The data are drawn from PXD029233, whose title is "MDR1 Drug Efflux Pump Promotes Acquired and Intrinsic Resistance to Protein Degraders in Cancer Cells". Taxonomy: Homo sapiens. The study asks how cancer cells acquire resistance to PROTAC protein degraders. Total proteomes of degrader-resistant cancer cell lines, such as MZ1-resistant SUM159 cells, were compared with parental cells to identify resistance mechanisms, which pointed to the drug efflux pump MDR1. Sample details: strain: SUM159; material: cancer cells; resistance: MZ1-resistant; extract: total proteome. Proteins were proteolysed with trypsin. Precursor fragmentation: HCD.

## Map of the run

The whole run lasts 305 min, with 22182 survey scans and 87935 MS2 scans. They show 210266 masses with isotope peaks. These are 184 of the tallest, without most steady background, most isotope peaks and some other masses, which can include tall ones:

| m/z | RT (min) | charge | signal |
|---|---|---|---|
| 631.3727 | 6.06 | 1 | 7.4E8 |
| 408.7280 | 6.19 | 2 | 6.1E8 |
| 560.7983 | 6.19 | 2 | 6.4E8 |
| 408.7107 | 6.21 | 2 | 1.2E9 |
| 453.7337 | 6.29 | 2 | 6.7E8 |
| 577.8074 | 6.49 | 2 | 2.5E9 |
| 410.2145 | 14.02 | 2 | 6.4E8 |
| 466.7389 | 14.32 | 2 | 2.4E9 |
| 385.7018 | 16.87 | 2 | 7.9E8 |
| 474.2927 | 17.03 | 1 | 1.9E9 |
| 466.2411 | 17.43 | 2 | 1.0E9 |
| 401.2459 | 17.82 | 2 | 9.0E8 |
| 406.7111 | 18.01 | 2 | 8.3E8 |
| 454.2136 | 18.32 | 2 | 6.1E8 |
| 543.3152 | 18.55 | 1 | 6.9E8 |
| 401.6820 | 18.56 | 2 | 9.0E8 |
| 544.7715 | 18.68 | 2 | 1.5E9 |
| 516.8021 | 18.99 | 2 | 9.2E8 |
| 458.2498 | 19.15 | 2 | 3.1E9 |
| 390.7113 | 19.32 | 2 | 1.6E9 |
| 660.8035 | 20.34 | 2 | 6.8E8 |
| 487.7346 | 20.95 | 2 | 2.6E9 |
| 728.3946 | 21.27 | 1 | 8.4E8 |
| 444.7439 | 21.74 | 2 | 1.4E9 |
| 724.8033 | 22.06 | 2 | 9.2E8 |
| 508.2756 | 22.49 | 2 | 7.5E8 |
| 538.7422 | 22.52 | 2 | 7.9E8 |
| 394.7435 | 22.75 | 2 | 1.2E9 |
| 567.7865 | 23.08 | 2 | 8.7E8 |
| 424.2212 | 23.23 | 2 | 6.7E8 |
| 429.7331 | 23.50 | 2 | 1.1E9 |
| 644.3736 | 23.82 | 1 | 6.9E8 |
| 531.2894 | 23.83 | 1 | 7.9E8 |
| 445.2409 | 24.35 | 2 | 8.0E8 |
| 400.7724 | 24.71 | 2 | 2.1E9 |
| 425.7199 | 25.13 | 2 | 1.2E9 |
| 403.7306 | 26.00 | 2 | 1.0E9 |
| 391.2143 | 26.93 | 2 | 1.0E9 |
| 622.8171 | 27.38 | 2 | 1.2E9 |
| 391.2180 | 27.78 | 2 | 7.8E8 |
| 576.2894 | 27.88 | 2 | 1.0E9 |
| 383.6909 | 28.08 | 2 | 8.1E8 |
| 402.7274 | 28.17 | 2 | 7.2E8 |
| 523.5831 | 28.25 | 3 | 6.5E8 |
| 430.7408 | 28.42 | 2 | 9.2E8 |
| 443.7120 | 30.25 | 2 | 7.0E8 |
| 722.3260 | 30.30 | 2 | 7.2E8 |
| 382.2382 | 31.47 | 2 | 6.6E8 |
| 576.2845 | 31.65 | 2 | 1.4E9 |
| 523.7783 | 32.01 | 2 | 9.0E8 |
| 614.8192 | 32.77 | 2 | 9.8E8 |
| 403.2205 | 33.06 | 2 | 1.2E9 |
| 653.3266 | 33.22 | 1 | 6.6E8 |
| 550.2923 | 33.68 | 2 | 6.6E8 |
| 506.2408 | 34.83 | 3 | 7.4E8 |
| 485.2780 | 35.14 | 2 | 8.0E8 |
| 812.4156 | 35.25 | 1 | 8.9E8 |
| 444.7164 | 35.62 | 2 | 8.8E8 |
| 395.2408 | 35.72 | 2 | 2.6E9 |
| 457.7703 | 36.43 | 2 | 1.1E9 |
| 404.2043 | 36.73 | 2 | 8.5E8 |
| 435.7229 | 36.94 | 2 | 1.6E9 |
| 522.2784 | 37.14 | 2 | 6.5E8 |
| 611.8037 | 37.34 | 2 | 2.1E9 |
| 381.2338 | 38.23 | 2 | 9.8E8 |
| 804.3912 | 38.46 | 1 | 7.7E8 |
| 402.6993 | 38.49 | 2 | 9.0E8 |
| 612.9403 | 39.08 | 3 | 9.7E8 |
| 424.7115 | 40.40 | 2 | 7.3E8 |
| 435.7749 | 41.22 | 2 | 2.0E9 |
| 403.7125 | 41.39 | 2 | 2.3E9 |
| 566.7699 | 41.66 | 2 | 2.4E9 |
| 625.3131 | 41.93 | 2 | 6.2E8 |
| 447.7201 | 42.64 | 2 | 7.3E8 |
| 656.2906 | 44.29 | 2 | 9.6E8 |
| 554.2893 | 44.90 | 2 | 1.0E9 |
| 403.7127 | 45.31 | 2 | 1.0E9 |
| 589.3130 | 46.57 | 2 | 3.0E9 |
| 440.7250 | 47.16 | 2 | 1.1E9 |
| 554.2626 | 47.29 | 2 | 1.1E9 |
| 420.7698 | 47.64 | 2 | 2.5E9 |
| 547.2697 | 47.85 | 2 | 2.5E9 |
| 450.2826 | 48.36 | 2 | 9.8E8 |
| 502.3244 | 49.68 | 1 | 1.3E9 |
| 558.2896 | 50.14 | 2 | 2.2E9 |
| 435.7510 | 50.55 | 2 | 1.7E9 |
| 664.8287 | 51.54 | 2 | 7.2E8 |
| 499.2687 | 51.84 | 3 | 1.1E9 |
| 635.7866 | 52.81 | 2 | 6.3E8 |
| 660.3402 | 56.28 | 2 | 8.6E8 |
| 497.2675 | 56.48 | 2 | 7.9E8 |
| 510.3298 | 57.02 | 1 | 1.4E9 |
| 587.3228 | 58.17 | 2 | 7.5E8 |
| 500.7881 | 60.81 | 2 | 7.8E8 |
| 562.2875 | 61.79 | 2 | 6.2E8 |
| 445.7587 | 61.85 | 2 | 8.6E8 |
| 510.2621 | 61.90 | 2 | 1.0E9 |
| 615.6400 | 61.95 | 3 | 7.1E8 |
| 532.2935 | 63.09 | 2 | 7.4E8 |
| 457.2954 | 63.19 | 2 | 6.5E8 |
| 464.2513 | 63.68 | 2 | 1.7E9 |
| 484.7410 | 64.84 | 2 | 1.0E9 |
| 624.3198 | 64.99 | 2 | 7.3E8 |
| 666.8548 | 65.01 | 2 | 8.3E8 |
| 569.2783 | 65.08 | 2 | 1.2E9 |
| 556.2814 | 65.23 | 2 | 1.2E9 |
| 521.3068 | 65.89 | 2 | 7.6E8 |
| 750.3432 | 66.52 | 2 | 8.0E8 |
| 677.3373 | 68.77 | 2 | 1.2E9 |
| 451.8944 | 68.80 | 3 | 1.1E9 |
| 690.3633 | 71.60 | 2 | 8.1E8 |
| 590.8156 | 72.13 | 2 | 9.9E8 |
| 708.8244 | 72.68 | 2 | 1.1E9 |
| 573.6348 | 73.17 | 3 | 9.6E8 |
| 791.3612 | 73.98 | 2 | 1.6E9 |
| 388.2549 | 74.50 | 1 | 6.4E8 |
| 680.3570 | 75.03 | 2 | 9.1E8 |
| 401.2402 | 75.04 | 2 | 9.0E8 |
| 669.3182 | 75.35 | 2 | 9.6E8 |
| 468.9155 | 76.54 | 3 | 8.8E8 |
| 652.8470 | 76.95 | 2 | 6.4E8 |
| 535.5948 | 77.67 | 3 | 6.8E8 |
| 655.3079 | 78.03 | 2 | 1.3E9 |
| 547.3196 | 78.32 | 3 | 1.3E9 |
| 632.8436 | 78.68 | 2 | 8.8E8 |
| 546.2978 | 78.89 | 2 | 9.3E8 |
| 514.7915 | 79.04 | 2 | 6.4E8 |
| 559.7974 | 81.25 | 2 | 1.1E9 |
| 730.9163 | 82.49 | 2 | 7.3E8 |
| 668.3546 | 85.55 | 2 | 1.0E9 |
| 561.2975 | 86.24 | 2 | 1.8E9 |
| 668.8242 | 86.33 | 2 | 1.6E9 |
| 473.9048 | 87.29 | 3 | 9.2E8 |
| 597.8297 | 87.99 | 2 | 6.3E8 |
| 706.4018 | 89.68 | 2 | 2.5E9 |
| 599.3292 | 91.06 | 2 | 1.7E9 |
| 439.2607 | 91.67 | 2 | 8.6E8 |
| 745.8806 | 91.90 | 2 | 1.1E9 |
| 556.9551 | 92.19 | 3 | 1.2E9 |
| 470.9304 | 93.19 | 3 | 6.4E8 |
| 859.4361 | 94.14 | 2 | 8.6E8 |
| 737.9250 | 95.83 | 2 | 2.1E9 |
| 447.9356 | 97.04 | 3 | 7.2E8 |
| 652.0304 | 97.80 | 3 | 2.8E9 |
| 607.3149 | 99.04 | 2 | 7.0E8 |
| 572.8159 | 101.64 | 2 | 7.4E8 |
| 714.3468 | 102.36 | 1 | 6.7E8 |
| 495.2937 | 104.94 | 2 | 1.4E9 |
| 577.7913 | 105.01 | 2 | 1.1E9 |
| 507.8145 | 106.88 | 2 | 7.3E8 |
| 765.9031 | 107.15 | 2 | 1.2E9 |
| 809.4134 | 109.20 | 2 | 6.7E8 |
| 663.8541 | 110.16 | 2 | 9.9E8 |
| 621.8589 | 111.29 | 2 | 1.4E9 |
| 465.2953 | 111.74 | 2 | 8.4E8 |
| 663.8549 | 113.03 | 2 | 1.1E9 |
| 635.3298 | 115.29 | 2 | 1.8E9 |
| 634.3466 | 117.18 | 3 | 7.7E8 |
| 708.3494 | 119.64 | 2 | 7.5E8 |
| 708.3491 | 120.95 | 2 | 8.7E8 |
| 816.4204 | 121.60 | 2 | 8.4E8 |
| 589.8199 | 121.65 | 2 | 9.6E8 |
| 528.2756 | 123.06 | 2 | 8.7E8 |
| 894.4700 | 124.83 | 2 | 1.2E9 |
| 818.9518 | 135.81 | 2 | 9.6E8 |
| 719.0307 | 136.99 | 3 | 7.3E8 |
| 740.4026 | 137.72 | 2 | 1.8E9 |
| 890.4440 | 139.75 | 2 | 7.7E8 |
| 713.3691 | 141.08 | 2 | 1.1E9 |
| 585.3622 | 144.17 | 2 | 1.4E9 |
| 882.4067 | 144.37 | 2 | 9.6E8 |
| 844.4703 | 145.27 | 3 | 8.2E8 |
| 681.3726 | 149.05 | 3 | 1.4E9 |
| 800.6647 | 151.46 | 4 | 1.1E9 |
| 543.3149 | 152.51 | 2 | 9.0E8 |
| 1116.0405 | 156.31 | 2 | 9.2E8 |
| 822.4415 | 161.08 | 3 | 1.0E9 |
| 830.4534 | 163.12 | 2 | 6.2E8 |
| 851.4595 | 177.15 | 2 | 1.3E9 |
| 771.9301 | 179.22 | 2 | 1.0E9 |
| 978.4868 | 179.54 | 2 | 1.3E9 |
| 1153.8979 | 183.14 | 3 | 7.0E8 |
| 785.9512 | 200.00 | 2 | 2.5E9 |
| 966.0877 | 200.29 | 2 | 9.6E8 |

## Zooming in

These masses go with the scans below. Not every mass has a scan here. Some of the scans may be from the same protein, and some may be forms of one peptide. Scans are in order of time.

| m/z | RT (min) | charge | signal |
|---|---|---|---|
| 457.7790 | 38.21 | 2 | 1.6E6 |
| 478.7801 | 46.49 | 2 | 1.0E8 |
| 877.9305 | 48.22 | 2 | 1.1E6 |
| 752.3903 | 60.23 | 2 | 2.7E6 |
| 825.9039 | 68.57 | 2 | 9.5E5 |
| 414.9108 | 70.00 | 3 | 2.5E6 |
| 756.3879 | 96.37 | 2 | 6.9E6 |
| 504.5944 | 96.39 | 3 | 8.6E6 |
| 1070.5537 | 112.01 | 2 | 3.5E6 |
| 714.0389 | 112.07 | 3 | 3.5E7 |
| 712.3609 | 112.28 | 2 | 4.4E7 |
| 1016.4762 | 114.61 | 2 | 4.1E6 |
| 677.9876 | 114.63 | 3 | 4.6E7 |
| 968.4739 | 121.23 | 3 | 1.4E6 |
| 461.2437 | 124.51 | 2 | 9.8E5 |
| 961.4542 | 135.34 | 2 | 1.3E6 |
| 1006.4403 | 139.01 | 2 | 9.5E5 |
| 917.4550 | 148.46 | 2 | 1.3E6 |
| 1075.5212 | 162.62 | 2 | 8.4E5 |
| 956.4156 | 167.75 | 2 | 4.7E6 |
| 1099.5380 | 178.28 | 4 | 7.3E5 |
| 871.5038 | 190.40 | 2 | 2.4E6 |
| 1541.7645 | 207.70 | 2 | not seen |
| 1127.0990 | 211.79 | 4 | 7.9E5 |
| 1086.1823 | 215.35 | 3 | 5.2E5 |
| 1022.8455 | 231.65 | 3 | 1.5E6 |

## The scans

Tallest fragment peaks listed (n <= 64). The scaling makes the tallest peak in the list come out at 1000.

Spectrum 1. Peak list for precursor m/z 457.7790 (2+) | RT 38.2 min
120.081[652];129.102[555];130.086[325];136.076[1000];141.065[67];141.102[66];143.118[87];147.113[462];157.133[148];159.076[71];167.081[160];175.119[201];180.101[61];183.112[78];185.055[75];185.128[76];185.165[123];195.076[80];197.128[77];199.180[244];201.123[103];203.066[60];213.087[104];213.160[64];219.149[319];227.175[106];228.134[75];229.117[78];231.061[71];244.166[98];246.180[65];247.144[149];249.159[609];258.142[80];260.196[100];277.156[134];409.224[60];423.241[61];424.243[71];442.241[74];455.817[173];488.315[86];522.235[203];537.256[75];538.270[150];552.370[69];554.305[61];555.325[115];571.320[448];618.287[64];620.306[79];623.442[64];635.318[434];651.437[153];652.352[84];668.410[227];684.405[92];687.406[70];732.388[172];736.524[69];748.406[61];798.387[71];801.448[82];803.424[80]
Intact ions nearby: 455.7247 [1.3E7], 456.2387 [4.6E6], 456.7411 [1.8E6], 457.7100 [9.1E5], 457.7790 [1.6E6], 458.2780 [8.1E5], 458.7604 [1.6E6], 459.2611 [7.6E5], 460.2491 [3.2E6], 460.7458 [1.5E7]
Best match: FVILSAHK
Confidence: 98%
Ion assignments:
147.113 → y1
442.241 → y4
555.325 → y5
668.410 → y6
247.144 → b2
129.102 → y1-H2O
130.086 → y1-NH3
219.149 → a2
120.081 → imm. F

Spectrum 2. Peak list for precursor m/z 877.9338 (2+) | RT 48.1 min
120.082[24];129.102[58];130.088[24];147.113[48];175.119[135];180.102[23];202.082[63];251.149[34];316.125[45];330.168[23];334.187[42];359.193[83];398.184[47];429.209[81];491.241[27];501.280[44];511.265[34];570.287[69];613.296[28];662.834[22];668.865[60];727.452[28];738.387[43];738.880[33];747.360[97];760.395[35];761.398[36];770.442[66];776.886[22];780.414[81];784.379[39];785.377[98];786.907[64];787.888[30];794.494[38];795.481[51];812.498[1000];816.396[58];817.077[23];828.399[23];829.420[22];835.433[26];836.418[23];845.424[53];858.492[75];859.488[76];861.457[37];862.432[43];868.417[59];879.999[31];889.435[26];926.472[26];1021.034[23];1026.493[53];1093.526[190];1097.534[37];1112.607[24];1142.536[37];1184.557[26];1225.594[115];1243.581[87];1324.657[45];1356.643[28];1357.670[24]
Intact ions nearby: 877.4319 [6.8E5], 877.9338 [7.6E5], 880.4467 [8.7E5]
Best match: LM[Oxidation]HLTSEELNPNPDK as its M+1 isotope
Confidence: 99%
Ion assignments:
147.113 → y1
359.193 → y3
570.287 → y5
926.472 → y8
1142.536 → y10
1243.581 → y11
1356.643 → y12
747.360 → y13 2+
398.184 → b3
511.265 → b4
828.399 → b7
1184.557 → b10
129.102 → y1-H2O
130.088 → y1-NH3
1225.594 → y11-H2O
613.296 → y11-H2O 2+
334.187 → b3-CH4SO
845.424 → prec-CH4SO 2+
868.417 → prec-H2O 2+

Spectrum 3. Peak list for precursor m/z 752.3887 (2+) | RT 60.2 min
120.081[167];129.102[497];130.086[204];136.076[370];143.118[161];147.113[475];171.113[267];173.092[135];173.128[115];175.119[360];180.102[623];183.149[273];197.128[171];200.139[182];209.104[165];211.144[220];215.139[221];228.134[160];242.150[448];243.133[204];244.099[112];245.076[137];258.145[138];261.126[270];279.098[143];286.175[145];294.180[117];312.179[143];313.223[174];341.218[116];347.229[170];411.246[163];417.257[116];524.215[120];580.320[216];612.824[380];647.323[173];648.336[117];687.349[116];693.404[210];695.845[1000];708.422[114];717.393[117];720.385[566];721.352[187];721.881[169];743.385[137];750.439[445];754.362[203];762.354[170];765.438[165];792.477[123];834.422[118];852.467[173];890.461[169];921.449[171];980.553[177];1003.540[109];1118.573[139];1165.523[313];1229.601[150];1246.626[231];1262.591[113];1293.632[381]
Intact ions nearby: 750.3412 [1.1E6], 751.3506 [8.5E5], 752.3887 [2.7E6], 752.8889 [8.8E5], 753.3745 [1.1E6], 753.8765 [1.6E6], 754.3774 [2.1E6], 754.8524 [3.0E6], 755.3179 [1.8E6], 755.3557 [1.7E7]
Best match: [Gln->pyro-Glu]-QPAPM[Oxidation]STVLYNRK
Confidence: 99%
Ion assignments:
147.113 → y1
417.257 → y3
580.320 → y4
693.404 → y5
792.477 → y6
980.553 → y8
612.824 → y10 2+
648.336 → y11 2+
524.215 → b5
129.102 → y1-H2O
130.086 → y1-NH3
720.385 → prec-CH4SO 2+
743.385 → prec-H2O 2+
136.076 → imm. Y

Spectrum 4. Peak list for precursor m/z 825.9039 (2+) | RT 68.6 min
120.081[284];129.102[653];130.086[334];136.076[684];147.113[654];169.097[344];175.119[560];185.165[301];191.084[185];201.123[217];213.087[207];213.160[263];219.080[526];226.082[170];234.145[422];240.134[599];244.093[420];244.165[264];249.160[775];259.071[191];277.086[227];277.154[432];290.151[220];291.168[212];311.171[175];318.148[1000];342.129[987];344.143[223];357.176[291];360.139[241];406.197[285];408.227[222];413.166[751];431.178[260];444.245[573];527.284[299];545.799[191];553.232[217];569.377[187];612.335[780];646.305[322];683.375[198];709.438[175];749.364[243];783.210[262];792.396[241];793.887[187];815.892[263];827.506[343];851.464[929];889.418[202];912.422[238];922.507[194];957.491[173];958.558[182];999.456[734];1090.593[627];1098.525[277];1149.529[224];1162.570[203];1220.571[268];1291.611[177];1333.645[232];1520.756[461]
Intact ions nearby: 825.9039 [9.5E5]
Best match: M[Oxidation]AVLANGVM[Oxidation]NSLQDR
Confidence: 90%
Ion assignments:
175.119 → y1
1149.529 → y10
1220.571 → y11
1333.645 → y12
219.080 → b2
318.148 → b3
191.084 → a2

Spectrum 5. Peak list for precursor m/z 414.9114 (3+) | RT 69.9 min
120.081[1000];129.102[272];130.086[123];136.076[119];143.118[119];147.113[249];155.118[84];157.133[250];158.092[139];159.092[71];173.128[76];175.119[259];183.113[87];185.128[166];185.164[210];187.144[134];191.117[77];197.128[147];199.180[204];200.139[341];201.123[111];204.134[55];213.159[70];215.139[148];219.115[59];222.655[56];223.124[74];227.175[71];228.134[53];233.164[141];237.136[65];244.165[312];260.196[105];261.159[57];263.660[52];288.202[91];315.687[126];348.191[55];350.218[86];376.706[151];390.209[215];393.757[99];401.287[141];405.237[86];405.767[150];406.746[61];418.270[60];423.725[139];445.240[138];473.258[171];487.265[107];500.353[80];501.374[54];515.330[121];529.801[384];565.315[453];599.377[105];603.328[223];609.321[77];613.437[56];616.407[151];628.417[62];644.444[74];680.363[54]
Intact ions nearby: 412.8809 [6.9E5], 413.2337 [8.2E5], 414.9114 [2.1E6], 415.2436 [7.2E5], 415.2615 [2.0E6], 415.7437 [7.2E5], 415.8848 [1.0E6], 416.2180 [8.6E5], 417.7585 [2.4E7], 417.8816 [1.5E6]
Best match: LALVTDADRLR
Confidence: 99%
Ion assignments:
175.119 → y1
288.202 → y2
222.655 → y3 2+
315.687 → y5 2+
423.725 → y7 2+
473.258 → y8 2+
529.801 → y9 2+
565.315 → y10 2+
185.128 → b2
158.092 → y1-NH3
157.133 → a2

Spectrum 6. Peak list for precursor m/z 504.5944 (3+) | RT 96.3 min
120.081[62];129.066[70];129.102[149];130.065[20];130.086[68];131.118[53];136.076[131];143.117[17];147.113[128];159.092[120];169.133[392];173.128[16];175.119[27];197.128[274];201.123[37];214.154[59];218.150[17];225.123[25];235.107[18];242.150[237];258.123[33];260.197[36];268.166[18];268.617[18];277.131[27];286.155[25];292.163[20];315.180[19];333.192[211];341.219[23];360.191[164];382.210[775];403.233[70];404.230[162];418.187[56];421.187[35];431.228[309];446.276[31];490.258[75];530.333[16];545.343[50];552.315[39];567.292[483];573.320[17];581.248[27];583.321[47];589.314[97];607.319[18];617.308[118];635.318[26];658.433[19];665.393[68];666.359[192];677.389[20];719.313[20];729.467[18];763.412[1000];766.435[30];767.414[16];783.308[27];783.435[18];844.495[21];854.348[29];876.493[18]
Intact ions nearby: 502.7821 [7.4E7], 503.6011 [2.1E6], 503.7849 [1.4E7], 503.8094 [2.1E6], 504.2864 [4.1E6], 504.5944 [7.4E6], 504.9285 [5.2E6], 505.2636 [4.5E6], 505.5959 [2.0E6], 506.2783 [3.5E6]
Best match: RM[Oxidation]NYSDAIVWLK
Confidence: 90%
Ion assignments:
147.113 → y1
260.197 → y2
446.276 → y3
545.343 → y4
658.433 → y5
729.467 → y6
844.495 → y7
418.187 → b3
581.248 → b4
783.308 → b6
854.348 → b7
129.102 → y1-H2O
130.086 → y1-NH3
719.313 → b6-CH4SO
136.076 → imm. Y
159.092 → imm. W

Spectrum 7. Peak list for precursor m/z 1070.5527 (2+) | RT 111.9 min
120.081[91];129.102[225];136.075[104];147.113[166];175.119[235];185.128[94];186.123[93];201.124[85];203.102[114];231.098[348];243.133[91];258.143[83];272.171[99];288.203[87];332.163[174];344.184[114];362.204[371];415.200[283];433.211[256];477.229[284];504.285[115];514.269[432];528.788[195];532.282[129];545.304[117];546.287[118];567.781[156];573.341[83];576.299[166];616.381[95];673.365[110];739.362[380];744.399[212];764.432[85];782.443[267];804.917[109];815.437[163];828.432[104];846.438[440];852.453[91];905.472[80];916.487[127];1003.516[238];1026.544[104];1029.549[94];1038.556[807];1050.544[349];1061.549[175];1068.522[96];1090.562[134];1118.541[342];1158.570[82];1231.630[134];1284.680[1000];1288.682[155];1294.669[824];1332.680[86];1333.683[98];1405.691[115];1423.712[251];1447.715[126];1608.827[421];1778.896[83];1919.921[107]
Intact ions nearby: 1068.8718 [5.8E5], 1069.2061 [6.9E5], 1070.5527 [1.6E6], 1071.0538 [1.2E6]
Best match: ALM[Oxidation]TVGKEPFPTIYVDSQK
Confidence: 99%
Ion assignments:
147.113 → y1
362.204 → y3
477.229 → y4
576.299 → y5
739.362 → y6
852.453 → y7
1050.544 → y9
1294.669 → y11
1423.712 → y12
1608.827 → y14
804.917 → y14 2+
185.128 → b2
332.163 → b3
433.211 → b4
532.282 → b5
846.438 → b8
1090.562 → b10
1778.896 → b16
129.102 → y1-H2O
258.143 → y2-NH3
1405.691 → y12-H2O
415.200 → b4-H2O
514.269 → b5-H2O
782.443 → b8-CH4SO
828.432 → b8-H2O
504.285 → a5
1038.556 → prec-CH4SO 2+
1061.549 → prec-H2O 2+
186.123 → internal-GK
201.124 → internal-TV
120.081 → imm. F
136.075 → imm. Y

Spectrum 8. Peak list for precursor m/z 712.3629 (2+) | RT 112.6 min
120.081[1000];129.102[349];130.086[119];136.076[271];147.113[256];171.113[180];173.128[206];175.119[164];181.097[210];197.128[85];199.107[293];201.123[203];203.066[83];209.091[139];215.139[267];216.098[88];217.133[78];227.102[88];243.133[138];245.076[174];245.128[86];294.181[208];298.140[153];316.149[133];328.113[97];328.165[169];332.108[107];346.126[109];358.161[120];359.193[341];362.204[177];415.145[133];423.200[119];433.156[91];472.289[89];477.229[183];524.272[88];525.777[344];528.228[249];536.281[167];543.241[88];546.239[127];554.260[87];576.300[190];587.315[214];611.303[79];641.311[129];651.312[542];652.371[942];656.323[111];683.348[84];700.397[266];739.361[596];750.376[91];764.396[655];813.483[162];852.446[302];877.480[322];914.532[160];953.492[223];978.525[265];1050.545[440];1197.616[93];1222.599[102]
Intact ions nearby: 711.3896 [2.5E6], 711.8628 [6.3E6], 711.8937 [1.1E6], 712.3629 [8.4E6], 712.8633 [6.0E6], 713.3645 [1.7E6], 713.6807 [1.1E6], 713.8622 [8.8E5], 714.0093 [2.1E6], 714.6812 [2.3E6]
Relative to scan 7, the neutral mass is about 716.38 Da lighter. Recurring here: that scan's y1, y3, y4, y5, y6, y7 and y9.
Best match: EPFPTIYVDSQK
Confidence: 99%
Ion assignments:
147.113 → y1
362.204 → y3
477.229 → y4
576.300 → y5
739.361 → y6
852.446 → y7
953.492 → y8
1050.545 → y9
525.777 → y9 2+
1197.616 → y10
227.102 → b2
129.102 → y1-H2O
130.086 → y1-NH3
209.091 → b2-H2O
554.260 → b5-H2O
199.107 → a2
120.081 → imm. F
136.076 → imm. Y

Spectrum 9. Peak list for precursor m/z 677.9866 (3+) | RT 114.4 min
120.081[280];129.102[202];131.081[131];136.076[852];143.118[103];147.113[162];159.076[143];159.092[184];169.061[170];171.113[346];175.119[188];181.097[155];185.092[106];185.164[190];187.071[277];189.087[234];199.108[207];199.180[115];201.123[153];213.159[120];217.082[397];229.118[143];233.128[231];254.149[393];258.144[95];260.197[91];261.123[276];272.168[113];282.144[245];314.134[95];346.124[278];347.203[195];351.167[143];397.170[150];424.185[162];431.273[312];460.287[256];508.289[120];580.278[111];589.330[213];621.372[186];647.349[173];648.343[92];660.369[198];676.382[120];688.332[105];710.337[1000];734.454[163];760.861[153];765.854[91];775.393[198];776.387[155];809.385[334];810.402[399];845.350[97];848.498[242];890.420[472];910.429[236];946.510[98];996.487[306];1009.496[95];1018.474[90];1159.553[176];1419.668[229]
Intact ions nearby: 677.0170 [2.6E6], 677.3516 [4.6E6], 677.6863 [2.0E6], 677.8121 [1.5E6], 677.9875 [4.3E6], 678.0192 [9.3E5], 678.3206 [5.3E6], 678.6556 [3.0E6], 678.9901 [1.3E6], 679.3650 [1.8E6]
Best match: EGIDPTPYYWYTDQRK
Confidence: 99%
Ion assignments:
147.113 → y1
431.273 → y3
647.349 → y5
810.402 → y6
996.487 → y7
1159.553 → y8
580.278 → y8 2+
1419.668 → y10
760.861 → y11 2+
809.385 → y12 2+
187.071 → b2
710.337 → b7
129.102 → y1-H2O
169.061 → b2-H2O
282.144 → b3-H2O
397.170 → b4-H2O
159.076 → a2
314.134 → internal-DPT
424.185 → internal-PYY
136.076 → imm. Y
159.092 → imm. W
Probably co-isolated: SAIVHLINYQDDAELATR, charge 3, m/z 677.02; its peaks: y1 175.119, y3 347.203, y4 460.287, b5 508.289, y5 589.330, b6 621.372, y6 660.369, b7 734.454, y7 775.393, b8 848.498, y8 890.420, y9 1018.474

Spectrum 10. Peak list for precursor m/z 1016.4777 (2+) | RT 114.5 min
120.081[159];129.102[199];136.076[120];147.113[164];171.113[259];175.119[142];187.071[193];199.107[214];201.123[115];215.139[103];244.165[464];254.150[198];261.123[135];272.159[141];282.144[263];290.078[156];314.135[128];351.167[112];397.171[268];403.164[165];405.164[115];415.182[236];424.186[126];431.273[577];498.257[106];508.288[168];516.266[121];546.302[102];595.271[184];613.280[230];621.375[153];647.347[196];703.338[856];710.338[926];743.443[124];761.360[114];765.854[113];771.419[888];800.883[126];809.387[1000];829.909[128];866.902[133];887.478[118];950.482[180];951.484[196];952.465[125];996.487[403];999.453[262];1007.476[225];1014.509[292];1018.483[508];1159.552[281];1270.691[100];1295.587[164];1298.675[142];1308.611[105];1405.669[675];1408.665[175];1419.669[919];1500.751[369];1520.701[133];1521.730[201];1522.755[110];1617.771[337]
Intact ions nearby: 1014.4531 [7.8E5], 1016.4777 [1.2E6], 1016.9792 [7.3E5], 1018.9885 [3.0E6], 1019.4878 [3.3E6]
Same neutral mass as scan 9, at another charge and at about the same time. Shared peaks include that scan's b7, y1, y3, y5, y7, y8, y10 and y12 2+.
Best match: EGIDPTPYYWYTDQRK
Confidence: 99%
Ion assignments:
147.113 → y1
431.273 → y3
546.302 → y4
647.347 → y5
996.487 → y7
1159.552 → y8
1419.669 → y10
1617.771 → y12
809.387 → y12 2+
866.902 → y13 2+
187.071 → b2
415.182 → b4
613.280 → b6
710.338 → b7
129.102 → y1-H2O
282.144 → b3-H2O
397.171 → b4-H2O
595.271 → b6-H2O
272.159 → a3
1007.476 → prec-H2O 2+
171.113 → internal-GI
199.107 → internal-PT
261.123 → internal-PY
314.135 → internal-DPT
424.186 → internal-PYY
136.076 → imm. Y

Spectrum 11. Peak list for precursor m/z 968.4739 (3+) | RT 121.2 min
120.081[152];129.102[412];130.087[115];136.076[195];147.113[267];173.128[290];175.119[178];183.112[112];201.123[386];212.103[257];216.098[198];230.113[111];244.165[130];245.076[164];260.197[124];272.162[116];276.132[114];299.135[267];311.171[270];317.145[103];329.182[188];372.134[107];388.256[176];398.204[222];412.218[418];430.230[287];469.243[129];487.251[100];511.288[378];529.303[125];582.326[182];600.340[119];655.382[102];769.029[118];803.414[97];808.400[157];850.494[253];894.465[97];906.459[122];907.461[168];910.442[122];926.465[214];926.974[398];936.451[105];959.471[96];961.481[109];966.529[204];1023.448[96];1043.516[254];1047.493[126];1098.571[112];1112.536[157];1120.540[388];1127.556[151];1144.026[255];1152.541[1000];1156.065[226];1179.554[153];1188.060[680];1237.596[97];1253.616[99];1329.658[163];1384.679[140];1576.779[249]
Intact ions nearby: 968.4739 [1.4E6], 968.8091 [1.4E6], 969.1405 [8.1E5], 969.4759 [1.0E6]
Best match: LSQTVAPNC[Carbamidomethyl]FNSSINNIHEM[Oxidation]EIQLK
Confidence: 90%
Ion assignments:
147.113 → y1
260.197 → y2
388.256 → y3
906.459 → y7
1043.516 → y8
1384.679 → y11
1152.541 → y19 2+
1188.060 → y20 2+
1237.596 → y21 2+
201.123 → b2
329.182 → b3
430.230 → b4
529.303 → b5
600.340 → b6
129.102 → y1-H2O
130.087 → y1-NH3
1253.616 → y10-NH3
1120.540 → y19-CH4SO 2+
1144.026 → y19-NH3 2+
1156.065 → y20-CH4SO 2+
1179.554 → y20-NH3 2+
183.112 → b2-H2O
311.171 → b3-H2O
412.218 → b4-H2O
511.288 → b5-H2O
582.326 → b6-H2O
173.128 → a2
212.103 → internal-PN
216.098 → internal-SQ
230.113 → internal-QT
272.162 → internal-TVA
299.135 → internal-SQT-H2O
317.145 → internal-SQT
372.134 → internal-PNC[Carbamidomethyl]
120.081 → imm. F

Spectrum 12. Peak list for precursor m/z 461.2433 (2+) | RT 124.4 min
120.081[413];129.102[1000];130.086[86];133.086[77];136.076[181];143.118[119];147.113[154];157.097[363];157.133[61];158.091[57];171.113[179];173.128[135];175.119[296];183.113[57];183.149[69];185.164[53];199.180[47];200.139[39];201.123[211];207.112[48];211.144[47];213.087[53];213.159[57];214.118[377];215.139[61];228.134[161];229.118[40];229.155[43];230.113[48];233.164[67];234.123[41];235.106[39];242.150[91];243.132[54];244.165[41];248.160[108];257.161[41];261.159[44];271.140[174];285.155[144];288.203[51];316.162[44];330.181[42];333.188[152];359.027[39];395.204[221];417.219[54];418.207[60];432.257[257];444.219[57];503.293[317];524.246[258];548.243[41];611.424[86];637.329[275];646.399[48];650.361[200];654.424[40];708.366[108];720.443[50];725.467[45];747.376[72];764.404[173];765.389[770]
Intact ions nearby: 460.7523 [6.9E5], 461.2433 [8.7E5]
Best match: [Carbamyl]-IGALEGYR
Confidence: 85%
Lower-ranked matches: other - 15%
Ion assignments:
175.119 → y1
395.204 → y3
524.246 → y4
637.329 → y5
708.366 → y6
765.389 → y7
157.097 → b1
214.118 → b2
285.155 → b3
158.091 → y1-NH3
129.102 → a1
257.161 → a3
215.139 → internal-LE-CO
242.150 → internal-GAL
243.132 → internal-LE
136.076 → imm. Y

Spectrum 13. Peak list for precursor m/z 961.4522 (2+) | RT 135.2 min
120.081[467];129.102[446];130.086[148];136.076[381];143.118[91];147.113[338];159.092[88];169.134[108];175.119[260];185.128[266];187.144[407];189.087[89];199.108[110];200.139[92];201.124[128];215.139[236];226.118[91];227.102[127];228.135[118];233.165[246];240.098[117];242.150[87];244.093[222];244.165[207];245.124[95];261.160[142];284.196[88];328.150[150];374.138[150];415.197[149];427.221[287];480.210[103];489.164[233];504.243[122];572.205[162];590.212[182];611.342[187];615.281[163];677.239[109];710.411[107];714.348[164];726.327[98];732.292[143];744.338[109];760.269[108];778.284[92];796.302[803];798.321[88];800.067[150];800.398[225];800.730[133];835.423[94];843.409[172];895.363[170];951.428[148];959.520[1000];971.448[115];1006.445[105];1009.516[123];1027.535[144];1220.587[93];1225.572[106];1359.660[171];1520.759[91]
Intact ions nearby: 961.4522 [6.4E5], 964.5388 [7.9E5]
Best match: LAVPTEVSTEVPEM[Oxidation]DTST
Confidence: 90%
Ion assignments:
796.302 → y7
895.363 → y8
185.128 → b2
284.196 → b3
611.342 → b6
710.411 → b7
1027.535 → b10
189.087 → y2-H2O
778.284 → y7-H2O
1009.516 → b10-H2O

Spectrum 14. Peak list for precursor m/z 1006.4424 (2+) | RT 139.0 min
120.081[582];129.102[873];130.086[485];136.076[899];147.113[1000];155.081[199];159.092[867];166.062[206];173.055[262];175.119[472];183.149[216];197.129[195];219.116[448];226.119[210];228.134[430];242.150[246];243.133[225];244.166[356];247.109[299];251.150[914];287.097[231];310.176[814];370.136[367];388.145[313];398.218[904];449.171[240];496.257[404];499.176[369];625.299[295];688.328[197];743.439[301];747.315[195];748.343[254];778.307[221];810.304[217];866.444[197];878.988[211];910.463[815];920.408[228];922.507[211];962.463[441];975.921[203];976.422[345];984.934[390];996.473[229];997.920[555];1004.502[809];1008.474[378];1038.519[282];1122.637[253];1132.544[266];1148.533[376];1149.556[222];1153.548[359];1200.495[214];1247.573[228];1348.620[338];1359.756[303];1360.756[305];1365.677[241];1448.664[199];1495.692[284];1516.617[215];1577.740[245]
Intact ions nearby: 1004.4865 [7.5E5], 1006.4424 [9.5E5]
Best match: [Carbamyl]-ENTEFTDHELQEWYK
Confidence: 90%
Ion assignments:
147.113 → y1
310.176 → y2
496.257 → y3
625.299 → y4
866.444 → y6
1132.544 → y8
1247.573 → y9
1348.620 → y10
1495.692 → y11
748.343 → y11 2+
920.408 → y14 2+
173.055 → b1
287.097 → b2
388.145 → b3
1516.617 → b12
129.102 → y1-H2O
130.086 → y1-NH3
370.136 → b3-H2O
499.176 → b4-H2O
997.920 → prec-NH3 2+
120.081 → imm. F
136.076 → imm. Y
159.092 → imm. W

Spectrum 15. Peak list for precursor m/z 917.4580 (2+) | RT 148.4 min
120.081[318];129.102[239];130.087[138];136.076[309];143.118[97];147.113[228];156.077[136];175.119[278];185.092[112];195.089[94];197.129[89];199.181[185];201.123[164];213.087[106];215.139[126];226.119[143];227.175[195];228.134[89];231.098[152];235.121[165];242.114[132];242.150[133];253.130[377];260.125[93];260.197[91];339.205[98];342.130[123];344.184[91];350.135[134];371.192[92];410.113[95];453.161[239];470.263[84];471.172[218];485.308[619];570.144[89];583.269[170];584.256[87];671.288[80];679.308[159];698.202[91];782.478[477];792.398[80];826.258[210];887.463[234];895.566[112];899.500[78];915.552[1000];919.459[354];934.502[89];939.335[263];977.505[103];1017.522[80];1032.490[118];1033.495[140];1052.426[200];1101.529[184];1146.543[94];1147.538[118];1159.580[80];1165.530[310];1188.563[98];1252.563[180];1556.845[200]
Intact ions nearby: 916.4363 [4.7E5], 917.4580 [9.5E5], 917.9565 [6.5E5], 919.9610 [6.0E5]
Best match: C[Pyro-carbamidomethyl]HEC[Carbamidomethyl]QQLLPSIPQLK
Confidence: 70%
Lower-ranked matches: other - 30%
Ion assignments:
147.113 → y1
260.197 → y2
485.308 → y4
782.478 → y7
895.566 → y8
410.113 → b3
570.144 → b4
698.202 → b5
826.258 → b6
1052.426 → b8
129.102 → y1-H2O
130.087 → y1-NH3
339.205 → internal-IPQ

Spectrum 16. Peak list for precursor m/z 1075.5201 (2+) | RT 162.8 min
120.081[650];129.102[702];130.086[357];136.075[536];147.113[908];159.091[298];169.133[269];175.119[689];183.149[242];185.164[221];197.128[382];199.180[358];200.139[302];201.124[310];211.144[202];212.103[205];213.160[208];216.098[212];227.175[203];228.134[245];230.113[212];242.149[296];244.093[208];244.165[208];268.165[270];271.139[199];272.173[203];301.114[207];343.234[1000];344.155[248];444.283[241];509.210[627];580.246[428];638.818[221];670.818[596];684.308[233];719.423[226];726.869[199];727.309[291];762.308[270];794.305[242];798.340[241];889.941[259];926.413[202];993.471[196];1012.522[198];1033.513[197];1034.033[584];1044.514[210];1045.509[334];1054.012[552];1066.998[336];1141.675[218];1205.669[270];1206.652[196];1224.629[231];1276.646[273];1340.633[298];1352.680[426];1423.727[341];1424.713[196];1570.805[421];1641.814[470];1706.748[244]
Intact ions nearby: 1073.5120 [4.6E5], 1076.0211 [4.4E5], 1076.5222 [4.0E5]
Best match: [Carbamyl]-EGAAHAFAQYNLDQFTPVK
Confidence: 75%
Lower-ranked matches: other - 25%
Ion assignments:
147.113 → y1
343.234 → y3
444.283 → y4
719.423 → y6
1224.629 → y10
1352.680 → y11
1423.727 → y12
1570.805 → y13
1641.814 → y14
889.941 → y15 2+
301.114 → b3
509.210 → b5
580.246 → b6
727.309 → b7
798.340 → b8
926.413 → b9
1706.748 → b15
129.102 → y1-H2O
130.086 → y1-NH3
993.471 → b18-H2O 2+
1066.998 → prec-NH3 2+
169.133 → internal-PV-CO
197.128 → internal-PV
200.139 → internal-NL-CO
216.098 → internal-DQ-CO
228.134 → internal-NL
244.093 → internal-DQ
120.081 → imm. F
136.075 → imm. Y

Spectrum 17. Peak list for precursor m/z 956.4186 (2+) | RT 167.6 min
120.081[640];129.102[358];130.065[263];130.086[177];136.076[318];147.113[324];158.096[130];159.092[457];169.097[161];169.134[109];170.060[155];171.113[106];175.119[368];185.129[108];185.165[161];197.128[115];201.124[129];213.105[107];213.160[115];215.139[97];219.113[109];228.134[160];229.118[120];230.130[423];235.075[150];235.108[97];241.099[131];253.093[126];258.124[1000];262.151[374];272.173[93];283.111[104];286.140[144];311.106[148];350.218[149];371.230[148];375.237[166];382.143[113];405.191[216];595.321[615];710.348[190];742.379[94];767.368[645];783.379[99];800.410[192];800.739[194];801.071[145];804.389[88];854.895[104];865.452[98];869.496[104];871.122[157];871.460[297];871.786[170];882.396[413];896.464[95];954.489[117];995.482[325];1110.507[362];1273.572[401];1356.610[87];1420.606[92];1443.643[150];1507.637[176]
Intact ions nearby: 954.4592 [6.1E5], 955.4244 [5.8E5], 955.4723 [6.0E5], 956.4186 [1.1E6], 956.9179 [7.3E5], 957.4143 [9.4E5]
Best match: WAFSM[Oxidation]YDLDGN[Deamidated]GYISR
Confidence: 99%
Ion assignments:
175.119 → y1
262.151 → y2
375.237 → y3
595.321 → y5
710.348 → y6
767.368 → y7
882.396 → y8
995.482 → y9
1110.507 → y10
1273.572 → y11
1420.606 → y12
1507.637 → y13
258.124 → b2
405.191 → b3
1356.610 → y12-CH4SO
1443.643 → y13-CH4SO
230.130 → a2
201.124 → internal-IS
219.113 → internal-AF
229.118 → internal-DL
235.075 → internal-SM[Oxidation]
235.108 → internal-FS
283.111 → internal-M[Oxidation]Y-CO
286.140 → internal-LDG
311.106 → internal-M[Oxidation]Y
382.143 → internal-FSM[Oxidation]
120.081 → imm. F
136.076 → imm. Y
159.092 → imm. W

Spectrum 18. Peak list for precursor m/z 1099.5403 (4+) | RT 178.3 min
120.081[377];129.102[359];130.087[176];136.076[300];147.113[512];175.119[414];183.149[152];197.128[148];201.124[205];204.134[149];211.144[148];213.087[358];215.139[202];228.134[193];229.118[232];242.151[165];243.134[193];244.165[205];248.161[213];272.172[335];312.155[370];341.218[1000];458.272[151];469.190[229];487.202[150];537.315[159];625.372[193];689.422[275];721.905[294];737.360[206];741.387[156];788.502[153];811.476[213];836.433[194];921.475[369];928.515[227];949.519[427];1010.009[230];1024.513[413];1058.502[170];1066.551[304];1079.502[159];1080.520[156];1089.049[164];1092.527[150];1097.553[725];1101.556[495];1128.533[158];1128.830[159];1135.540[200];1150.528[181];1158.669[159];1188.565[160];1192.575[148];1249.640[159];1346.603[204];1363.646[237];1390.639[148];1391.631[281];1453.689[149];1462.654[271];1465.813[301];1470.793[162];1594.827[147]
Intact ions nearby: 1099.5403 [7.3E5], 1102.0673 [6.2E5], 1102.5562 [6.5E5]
Best match: EKEEAQ[Deamidated]QEYLEAVTQGHGAYLM[Oxidation]SQDAPDVFTVSVGNLPPK as its M+2 isotope
Confidence: 15%
Lower-ranked matches: EKEEAQQEYLEAVTQGHGAYLM[Oxidation]SQDAPDVFTVSVGNLPPK as its M+3 isotope - 15%; EKEEAQQ[Deamidated]EYLEAVTQGHGAYLM[Oxidation]SQDAPDVFTVSVGNLPPK as its M+2 isotope - 15%; EKEEAQQEYLEAVTQ[Deamidated]GHGAYLM[Oxidation]SQDAPDVFTVSVGNLPPK as its M+2 isotope - 5%; other - 50%
Ion assignments for the leading candidate:
147.113 → y1
244.165 → y2
341.218 → y3
625.372 → y6
811.476 → y8
1158.669 → y11
487.202 → b8 2+
1188.565 → b21 2+
1462.654 → b26 2+
129.102 → y1-H2O
130.087 → y1-NH3
1363.646 → y26-H2O 2+
312.155 → internal-PDV
120.081 → imm. F
136.076 → imm. Y

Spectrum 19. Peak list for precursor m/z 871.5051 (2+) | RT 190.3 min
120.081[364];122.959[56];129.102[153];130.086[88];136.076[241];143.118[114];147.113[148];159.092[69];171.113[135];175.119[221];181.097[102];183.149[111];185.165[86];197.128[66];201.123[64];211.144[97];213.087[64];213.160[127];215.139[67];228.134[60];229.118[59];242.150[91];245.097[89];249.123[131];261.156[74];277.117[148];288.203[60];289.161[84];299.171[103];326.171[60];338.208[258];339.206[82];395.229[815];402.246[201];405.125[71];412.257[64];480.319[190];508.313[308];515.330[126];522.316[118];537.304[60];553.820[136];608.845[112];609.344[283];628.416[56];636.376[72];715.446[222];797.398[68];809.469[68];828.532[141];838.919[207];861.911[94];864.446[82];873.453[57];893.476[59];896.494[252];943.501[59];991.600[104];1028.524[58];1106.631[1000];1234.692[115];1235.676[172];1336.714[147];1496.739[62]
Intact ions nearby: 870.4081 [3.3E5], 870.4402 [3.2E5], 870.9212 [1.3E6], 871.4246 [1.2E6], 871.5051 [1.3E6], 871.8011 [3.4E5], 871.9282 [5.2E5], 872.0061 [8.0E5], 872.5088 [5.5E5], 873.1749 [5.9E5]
Best match: [Gln->pyro-Glu]-QLLGLQPISTVSPLHR
Confidence: 99%
Ion assignments:
175.119 → y1
522.316 → y4
609.344 → y5
809.469 → y7
896.494 → y8
1106.631 → y10
553.820 → y10 2+
1234.692 → y11
338.208 → b3
395.229 → b4
508.313 → b5
636.376 → b6
608.845 → y11-H2O 2+
197.128 → a2
480.319 → a5
143.118 → internal-LG-CO
171.113 → internal-LG
183.149 → internal-PI-CO
201.123 → internal-IS
211.144 → internal-PI
242.150 → internal-LQ
299.171 → internal-GLQ
412.257 → internal-LGLQ
Probably co-isolated: M[Oxidation]PC[Carbamidomethyl]TEDYLSLILNR, charge 2, m/z 870.92; its peaks: b2 245.097, y2 289.161, y3 402.246, b3 405.125, y4 515.330, y5 628.416, y6 715.446, y7 828.532, y8 991.600, y11 1336.714, y12 1496.739

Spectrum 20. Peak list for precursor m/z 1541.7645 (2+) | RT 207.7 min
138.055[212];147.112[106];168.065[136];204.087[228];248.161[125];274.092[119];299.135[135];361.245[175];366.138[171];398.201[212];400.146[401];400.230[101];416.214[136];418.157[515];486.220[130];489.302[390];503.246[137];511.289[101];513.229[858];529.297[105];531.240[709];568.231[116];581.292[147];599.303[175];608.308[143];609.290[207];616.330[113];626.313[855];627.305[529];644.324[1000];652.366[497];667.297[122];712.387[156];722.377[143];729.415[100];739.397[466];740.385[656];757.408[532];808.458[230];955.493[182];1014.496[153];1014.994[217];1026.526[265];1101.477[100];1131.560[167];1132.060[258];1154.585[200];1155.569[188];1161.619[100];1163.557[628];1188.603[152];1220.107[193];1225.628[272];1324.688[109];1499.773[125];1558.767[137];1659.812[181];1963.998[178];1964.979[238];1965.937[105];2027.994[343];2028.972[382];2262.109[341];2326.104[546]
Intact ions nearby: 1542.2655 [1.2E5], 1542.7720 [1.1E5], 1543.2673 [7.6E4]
Best match: DSNTILLPSNPGDVTSM[Oxidation]VAQAM[Oxidation]GVYGALTK
Confidence: 99%
Ion assignments:
147.112 → y1
248.161 → y2
361.245 → y3
489.302 → y5
652.366 → y6
808.458 → y8
955.493 → y9
1026.526 → y10
1154.585 → y11
1225.628 → y12
1324.688 → y13
1558.767 → y15
1659.812 → y16
2027.994 → y20
1014.496 → y20 2+
2326.104 → y23
1163.557 → y23 2+
1220.107 → y24 2+
418.157 → b4
531.240 → b5
644.324 → b6
757.408 → b7
1161.619 → y12-CH4SO
2262.109 → y23-CH4SO
1131.560 → y23-CH4SO 2+
400.146 → b4-H2O
513.229 → b5-H2O
626.313 → b6-H2O
627.305 → b6-NH3
739.397 → b7-H2O
740.385 → b7-NH3
503.246 → a5
616.330 → a6
729.415 → a7
299.135 → internal-PSN
416.214 → internal-SNTI
1014.994 → y20 2+ isotope
1132.060 → y23-CH4SO 2+ isotope

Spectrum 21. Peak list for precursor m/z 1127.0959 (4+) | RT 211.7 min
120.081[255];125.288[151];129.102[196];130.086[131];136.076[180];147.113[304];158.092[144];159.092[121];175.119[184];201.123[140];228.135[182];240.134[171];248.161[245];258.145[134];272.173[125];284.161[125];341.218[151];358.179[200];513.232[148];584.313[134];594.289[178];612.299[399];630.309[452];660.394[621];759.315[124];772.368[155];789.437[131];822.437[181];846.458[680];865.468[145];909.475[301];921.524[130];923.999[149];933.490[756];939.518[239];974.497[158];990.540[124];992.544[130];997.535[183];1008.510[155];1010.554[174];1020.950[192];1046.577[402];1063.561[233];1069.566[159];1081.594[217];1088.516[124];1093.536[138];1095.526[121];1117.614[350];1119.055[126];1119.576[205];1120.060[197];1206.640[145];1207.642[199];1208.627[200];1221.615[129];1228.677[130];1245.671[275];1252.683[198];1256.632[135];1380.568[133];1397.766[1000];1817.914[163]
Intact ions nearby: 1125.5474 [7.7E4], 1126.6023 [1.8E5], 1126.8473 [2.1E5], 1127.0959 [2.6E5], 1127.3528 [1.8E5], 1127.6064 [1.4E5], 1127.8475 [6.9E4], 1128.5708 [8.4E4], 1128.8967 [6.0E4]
Best match: unknown

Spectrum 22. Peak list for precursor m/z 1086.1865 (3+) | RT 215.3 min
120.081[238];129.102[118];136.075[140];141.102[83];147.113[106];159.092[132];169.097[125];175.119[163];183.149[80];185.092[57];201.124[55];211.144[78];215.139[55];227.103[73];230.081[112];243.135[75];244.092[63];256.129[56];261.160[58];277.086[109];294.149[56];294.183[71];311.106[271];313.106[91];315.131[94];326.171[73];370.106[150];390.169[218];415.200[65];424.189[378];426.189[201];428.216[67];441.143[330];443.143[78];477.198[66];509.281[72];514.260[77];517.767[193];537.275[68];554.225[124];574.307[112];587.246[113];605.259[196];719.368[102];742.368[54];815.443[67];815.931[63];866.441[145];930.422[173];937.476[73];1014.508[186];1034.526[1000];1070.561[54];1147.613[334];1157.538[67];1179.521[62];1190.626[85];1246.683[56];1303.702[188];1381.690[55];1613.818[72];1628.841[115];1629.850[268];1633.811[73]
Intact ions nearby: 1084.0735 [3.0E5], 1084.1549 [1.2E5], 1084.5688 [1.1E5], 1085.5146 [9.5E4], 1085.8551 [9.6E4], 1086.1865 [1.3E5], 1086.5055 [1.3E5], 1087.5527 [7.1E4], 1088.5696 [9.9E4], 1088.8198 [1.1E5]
Best match: M[Oxidation]ELSQPEVSEDFEEDGLGVLPAFTSNLER as its M+2 isotope
Confidence: 90%
Ion assignments:
175.119 → y1
719.368 → y6
866.441 → y7
937.476 → y8
1034.526 → y9
517.767 → y9 2+
1147.613 → y10
574.307 → y10 2+
1246.683 → y11
1303.702 → y12
277.086 → b2
390.169 → b3
477.198 → b4
605.259 → b5
930.422 → b8
514.260 → y4-NH3
326.171 → b3-CH4SO
587.246 → b5-H2O
141.102 → internal-PA-CO
169.097 → internal-PA
183.149 → internal-LP-CO
201.124 → internal-LS
211.144 → internal-LP
215.139 → internal-EL-CO
227.103 → internal-PE
243.135 → internal-EL
120.081 → imm. F

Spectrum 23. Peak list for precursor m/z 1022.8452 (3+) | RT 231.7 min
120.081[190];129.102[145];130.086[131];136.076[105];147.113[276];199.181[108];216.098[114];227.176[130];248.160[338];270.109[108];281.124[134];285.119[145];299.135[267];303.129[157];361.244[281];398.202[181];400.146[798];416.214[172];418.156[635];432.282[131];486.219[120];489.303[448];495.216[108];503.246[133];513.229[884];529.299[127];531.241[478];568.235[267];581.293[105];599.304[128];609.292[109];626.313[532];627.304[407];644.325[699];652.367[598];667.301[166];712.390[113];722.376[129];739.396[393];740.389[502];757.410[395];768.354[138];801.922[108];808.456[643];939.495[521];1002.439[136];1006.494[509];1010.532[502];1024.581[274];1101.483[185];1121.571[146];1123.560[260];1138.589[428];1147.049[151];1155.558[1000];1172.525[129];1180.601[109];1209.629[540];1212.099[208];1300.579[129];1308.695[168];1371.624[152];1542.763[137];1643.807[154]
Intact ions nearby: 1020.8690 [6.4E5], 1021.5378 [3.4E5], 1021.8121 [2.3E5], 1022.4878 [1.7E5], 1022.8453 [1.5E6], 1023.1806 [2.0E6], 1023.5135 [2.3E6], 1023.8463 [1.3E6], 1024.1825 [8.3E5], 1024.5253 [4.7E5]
Compared with scan 20, this peptide measures about 16.00 Da lighter. Shared peaks include scan 20's b6, b7, y1, y2, y3, y5, y6 and y8. Shifted by that mass: scan 20's y9 to 939.495, y10 to 1010.532, y11 to 1138.589, y13 to 1308.695, y15 to 1542.763.
Best match: DSNTILLPSNPGDVTSM[Oxidation]VAQAMGVYGALTK
Confidence: 99%
Ion assignments:
147.113 → y1
248.160 → y2
361.244 → y3
432.282 → y4
489.303 → y5
652.367 → y6
808.456 → y8
939.495 → y9
1010.532 → y10
1138.589 → y11
1308.695 → y13
1542.763 → y15
1643.807 → y16
1006.494 → y20 2+
1155.558 → y23 2+
1212.099 → y24 2+
418.156 → b4
531.241 → b5
644.325 → b6
757.410 → b7
129.102 → y1-H2O
130.086 → y1-NH3
1121.571 → y11-NH3
1123.560 → y23-CH4SO 2+
1147.049 → y23-NH3 2+
400.146 → b4-H2O
513.229 → b5-H2O
626.313 → b6-H2O
627.304 → b6-NH3
739.396 → b7-H2O
740.389 → b7-NH3
503.246 → a5
199.181 → internal-IL-CO
216.098 → internal-NT
227.176 → internal-IL
270.109 → internal-PGD
281.124 → internal-PSN-H2O
285.119 → internal-SNT-H2O
299.135 → internal-PSN
303.129 → internal-SNT
416.214 → internal-SNTI
568.235 → internal-PSNPGD
136.076 → imm. Y

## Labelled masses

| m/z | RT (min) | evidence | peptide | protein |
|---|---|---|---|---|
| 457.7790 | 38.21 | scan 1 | FVILSAHK | BCAR1 (or a close relative) |
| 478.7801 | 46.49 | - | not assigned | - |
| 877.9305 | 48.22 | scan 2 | LM[Oxidation]HLTSEELNPNPDK as its M+1 isotope | NUDCD1 |
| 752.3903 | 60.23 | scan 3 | [Gln->pyro-Glu]-QPAPM[Oxidation]STVLYNRK | NUDCD1 |
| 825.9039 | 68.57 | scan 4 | M[Oxidation]AVLANGVM[Oxidation]NSLQDR | ARFGAP2 |
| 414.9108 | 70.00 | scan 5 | LALVTDADRLR | TMEM63B |
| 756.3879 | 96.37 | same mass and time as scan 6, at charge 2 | RM[Oxidation]NYSDAIVWLK | NARS1 |
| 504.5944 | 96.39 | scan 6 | RM[Oxidation]NYSDAIVWLK | NARS1 |
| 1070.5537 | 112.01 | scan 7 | ALM[Oxidation]TVGKEPFPTIYVDSQK | NARS1 |
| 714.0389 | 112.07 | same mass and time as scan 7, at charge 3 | ALM[Oxidation]TVGKEPFPTIYVDSQK | NARS1 |
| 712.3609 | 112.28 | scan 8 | EPFPTIYVDSQK | NARS1 |
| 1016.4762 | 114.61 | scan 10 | EGIDPTPYYWYTDQRK | NARS1 |
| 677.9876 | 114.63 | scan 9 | EGIDPTPYYWYTDQRK | NARS1 |
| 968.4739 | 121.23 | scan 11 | LSQTVAPNC[Carbamidomethyl]FNSSINNIHEM[Oxidation]EIQLK | CEP55 |
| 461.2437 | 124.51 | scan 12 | [Carbamyl]-IGALEGYR | NARS1 |
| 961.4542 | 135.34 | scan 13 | LAVPTEVSTEVPEM[Oxidation]DTST | ZNF593 |
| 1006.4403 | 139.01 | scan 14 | [Carbamyl]-ENTEFTDHELQEWYK | HPCAL1 |
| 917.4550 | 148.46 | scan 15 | C[Pyro-carbamidomethyl]HEC[Carbamidomethyl]QQLLPSIPQLK (uncertain) | APTX, if the peptide is right |
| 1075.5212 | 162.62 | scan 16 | [Carbamyl]-EGAAHAFAQYNLDQFTPVK (uncertain) | CAPZA2, if the peptide is right |
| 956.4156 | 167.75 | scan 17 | WAFSM[Oxidation]YDLDGN[Deamidated]GYISR | HPCAL1 (or a close relative) |
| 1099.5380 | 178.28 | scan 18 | EKEEAQ[Deamidated]QEYLEAVTQGHGAYLM[Oxidation]SQDAPDVFTVSVGNLPPK as its M+2 isotope (only a guess) | PARP4, if the peptide is right |
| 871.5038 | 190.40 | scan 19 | [Gln->pyro-Glu]-QLLGLQPISTVSPLHR | PARP4 |
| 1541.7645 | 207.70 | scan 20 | DSNTILLPSNPGDVTSM[Oxidation]VAQAM[Oxidation]GVYGALTK | STOML2 |
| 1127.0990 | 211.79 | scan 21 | not assigned | - |
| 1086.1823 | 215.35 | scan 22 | M[Oxidation]ELSQPEVSEDFEEDGLGVLPAFTSNLER as its M+2 isotope | PARP4 |
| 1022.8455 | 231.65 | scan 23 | DSNTILLPSNPGDVTSM[Oxidation]VAQAMGVYGALTK | STOML2 |

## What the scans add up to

- Scans 2 and 3: 2 peptides of NudC domain-containing protein 1 (NUDCD1, Q96RS6). These scans cover residues 383-397 and 522-534 of its 583 residues.
- Scans 6, 7, 8, 9, 10 and 12: 5 peptides of Asparagine--tRNA ligase, cytoplasmic (NARS1, O43776). These scans cover residues 32-50, 117-124, 390-401 and 492-507 of its 548 residues.
- Scans 14 and 17: 2 peptides of Hippocalcin-like protein 1 (HPCAL1, P37235). These scans cover residues 18-32 and 103-118 of its 193 residues. 1 of the peptides could also come from a close relative.
- Scans 19 and 22: 2 peptides of Protein mono-ADP-ribosyltransferase PARP4 (PARP4, Q9UKK3). These scans cover residues 1250-1278 and 1702-1717 of its 1724 residues. Scan 18 may belong here too.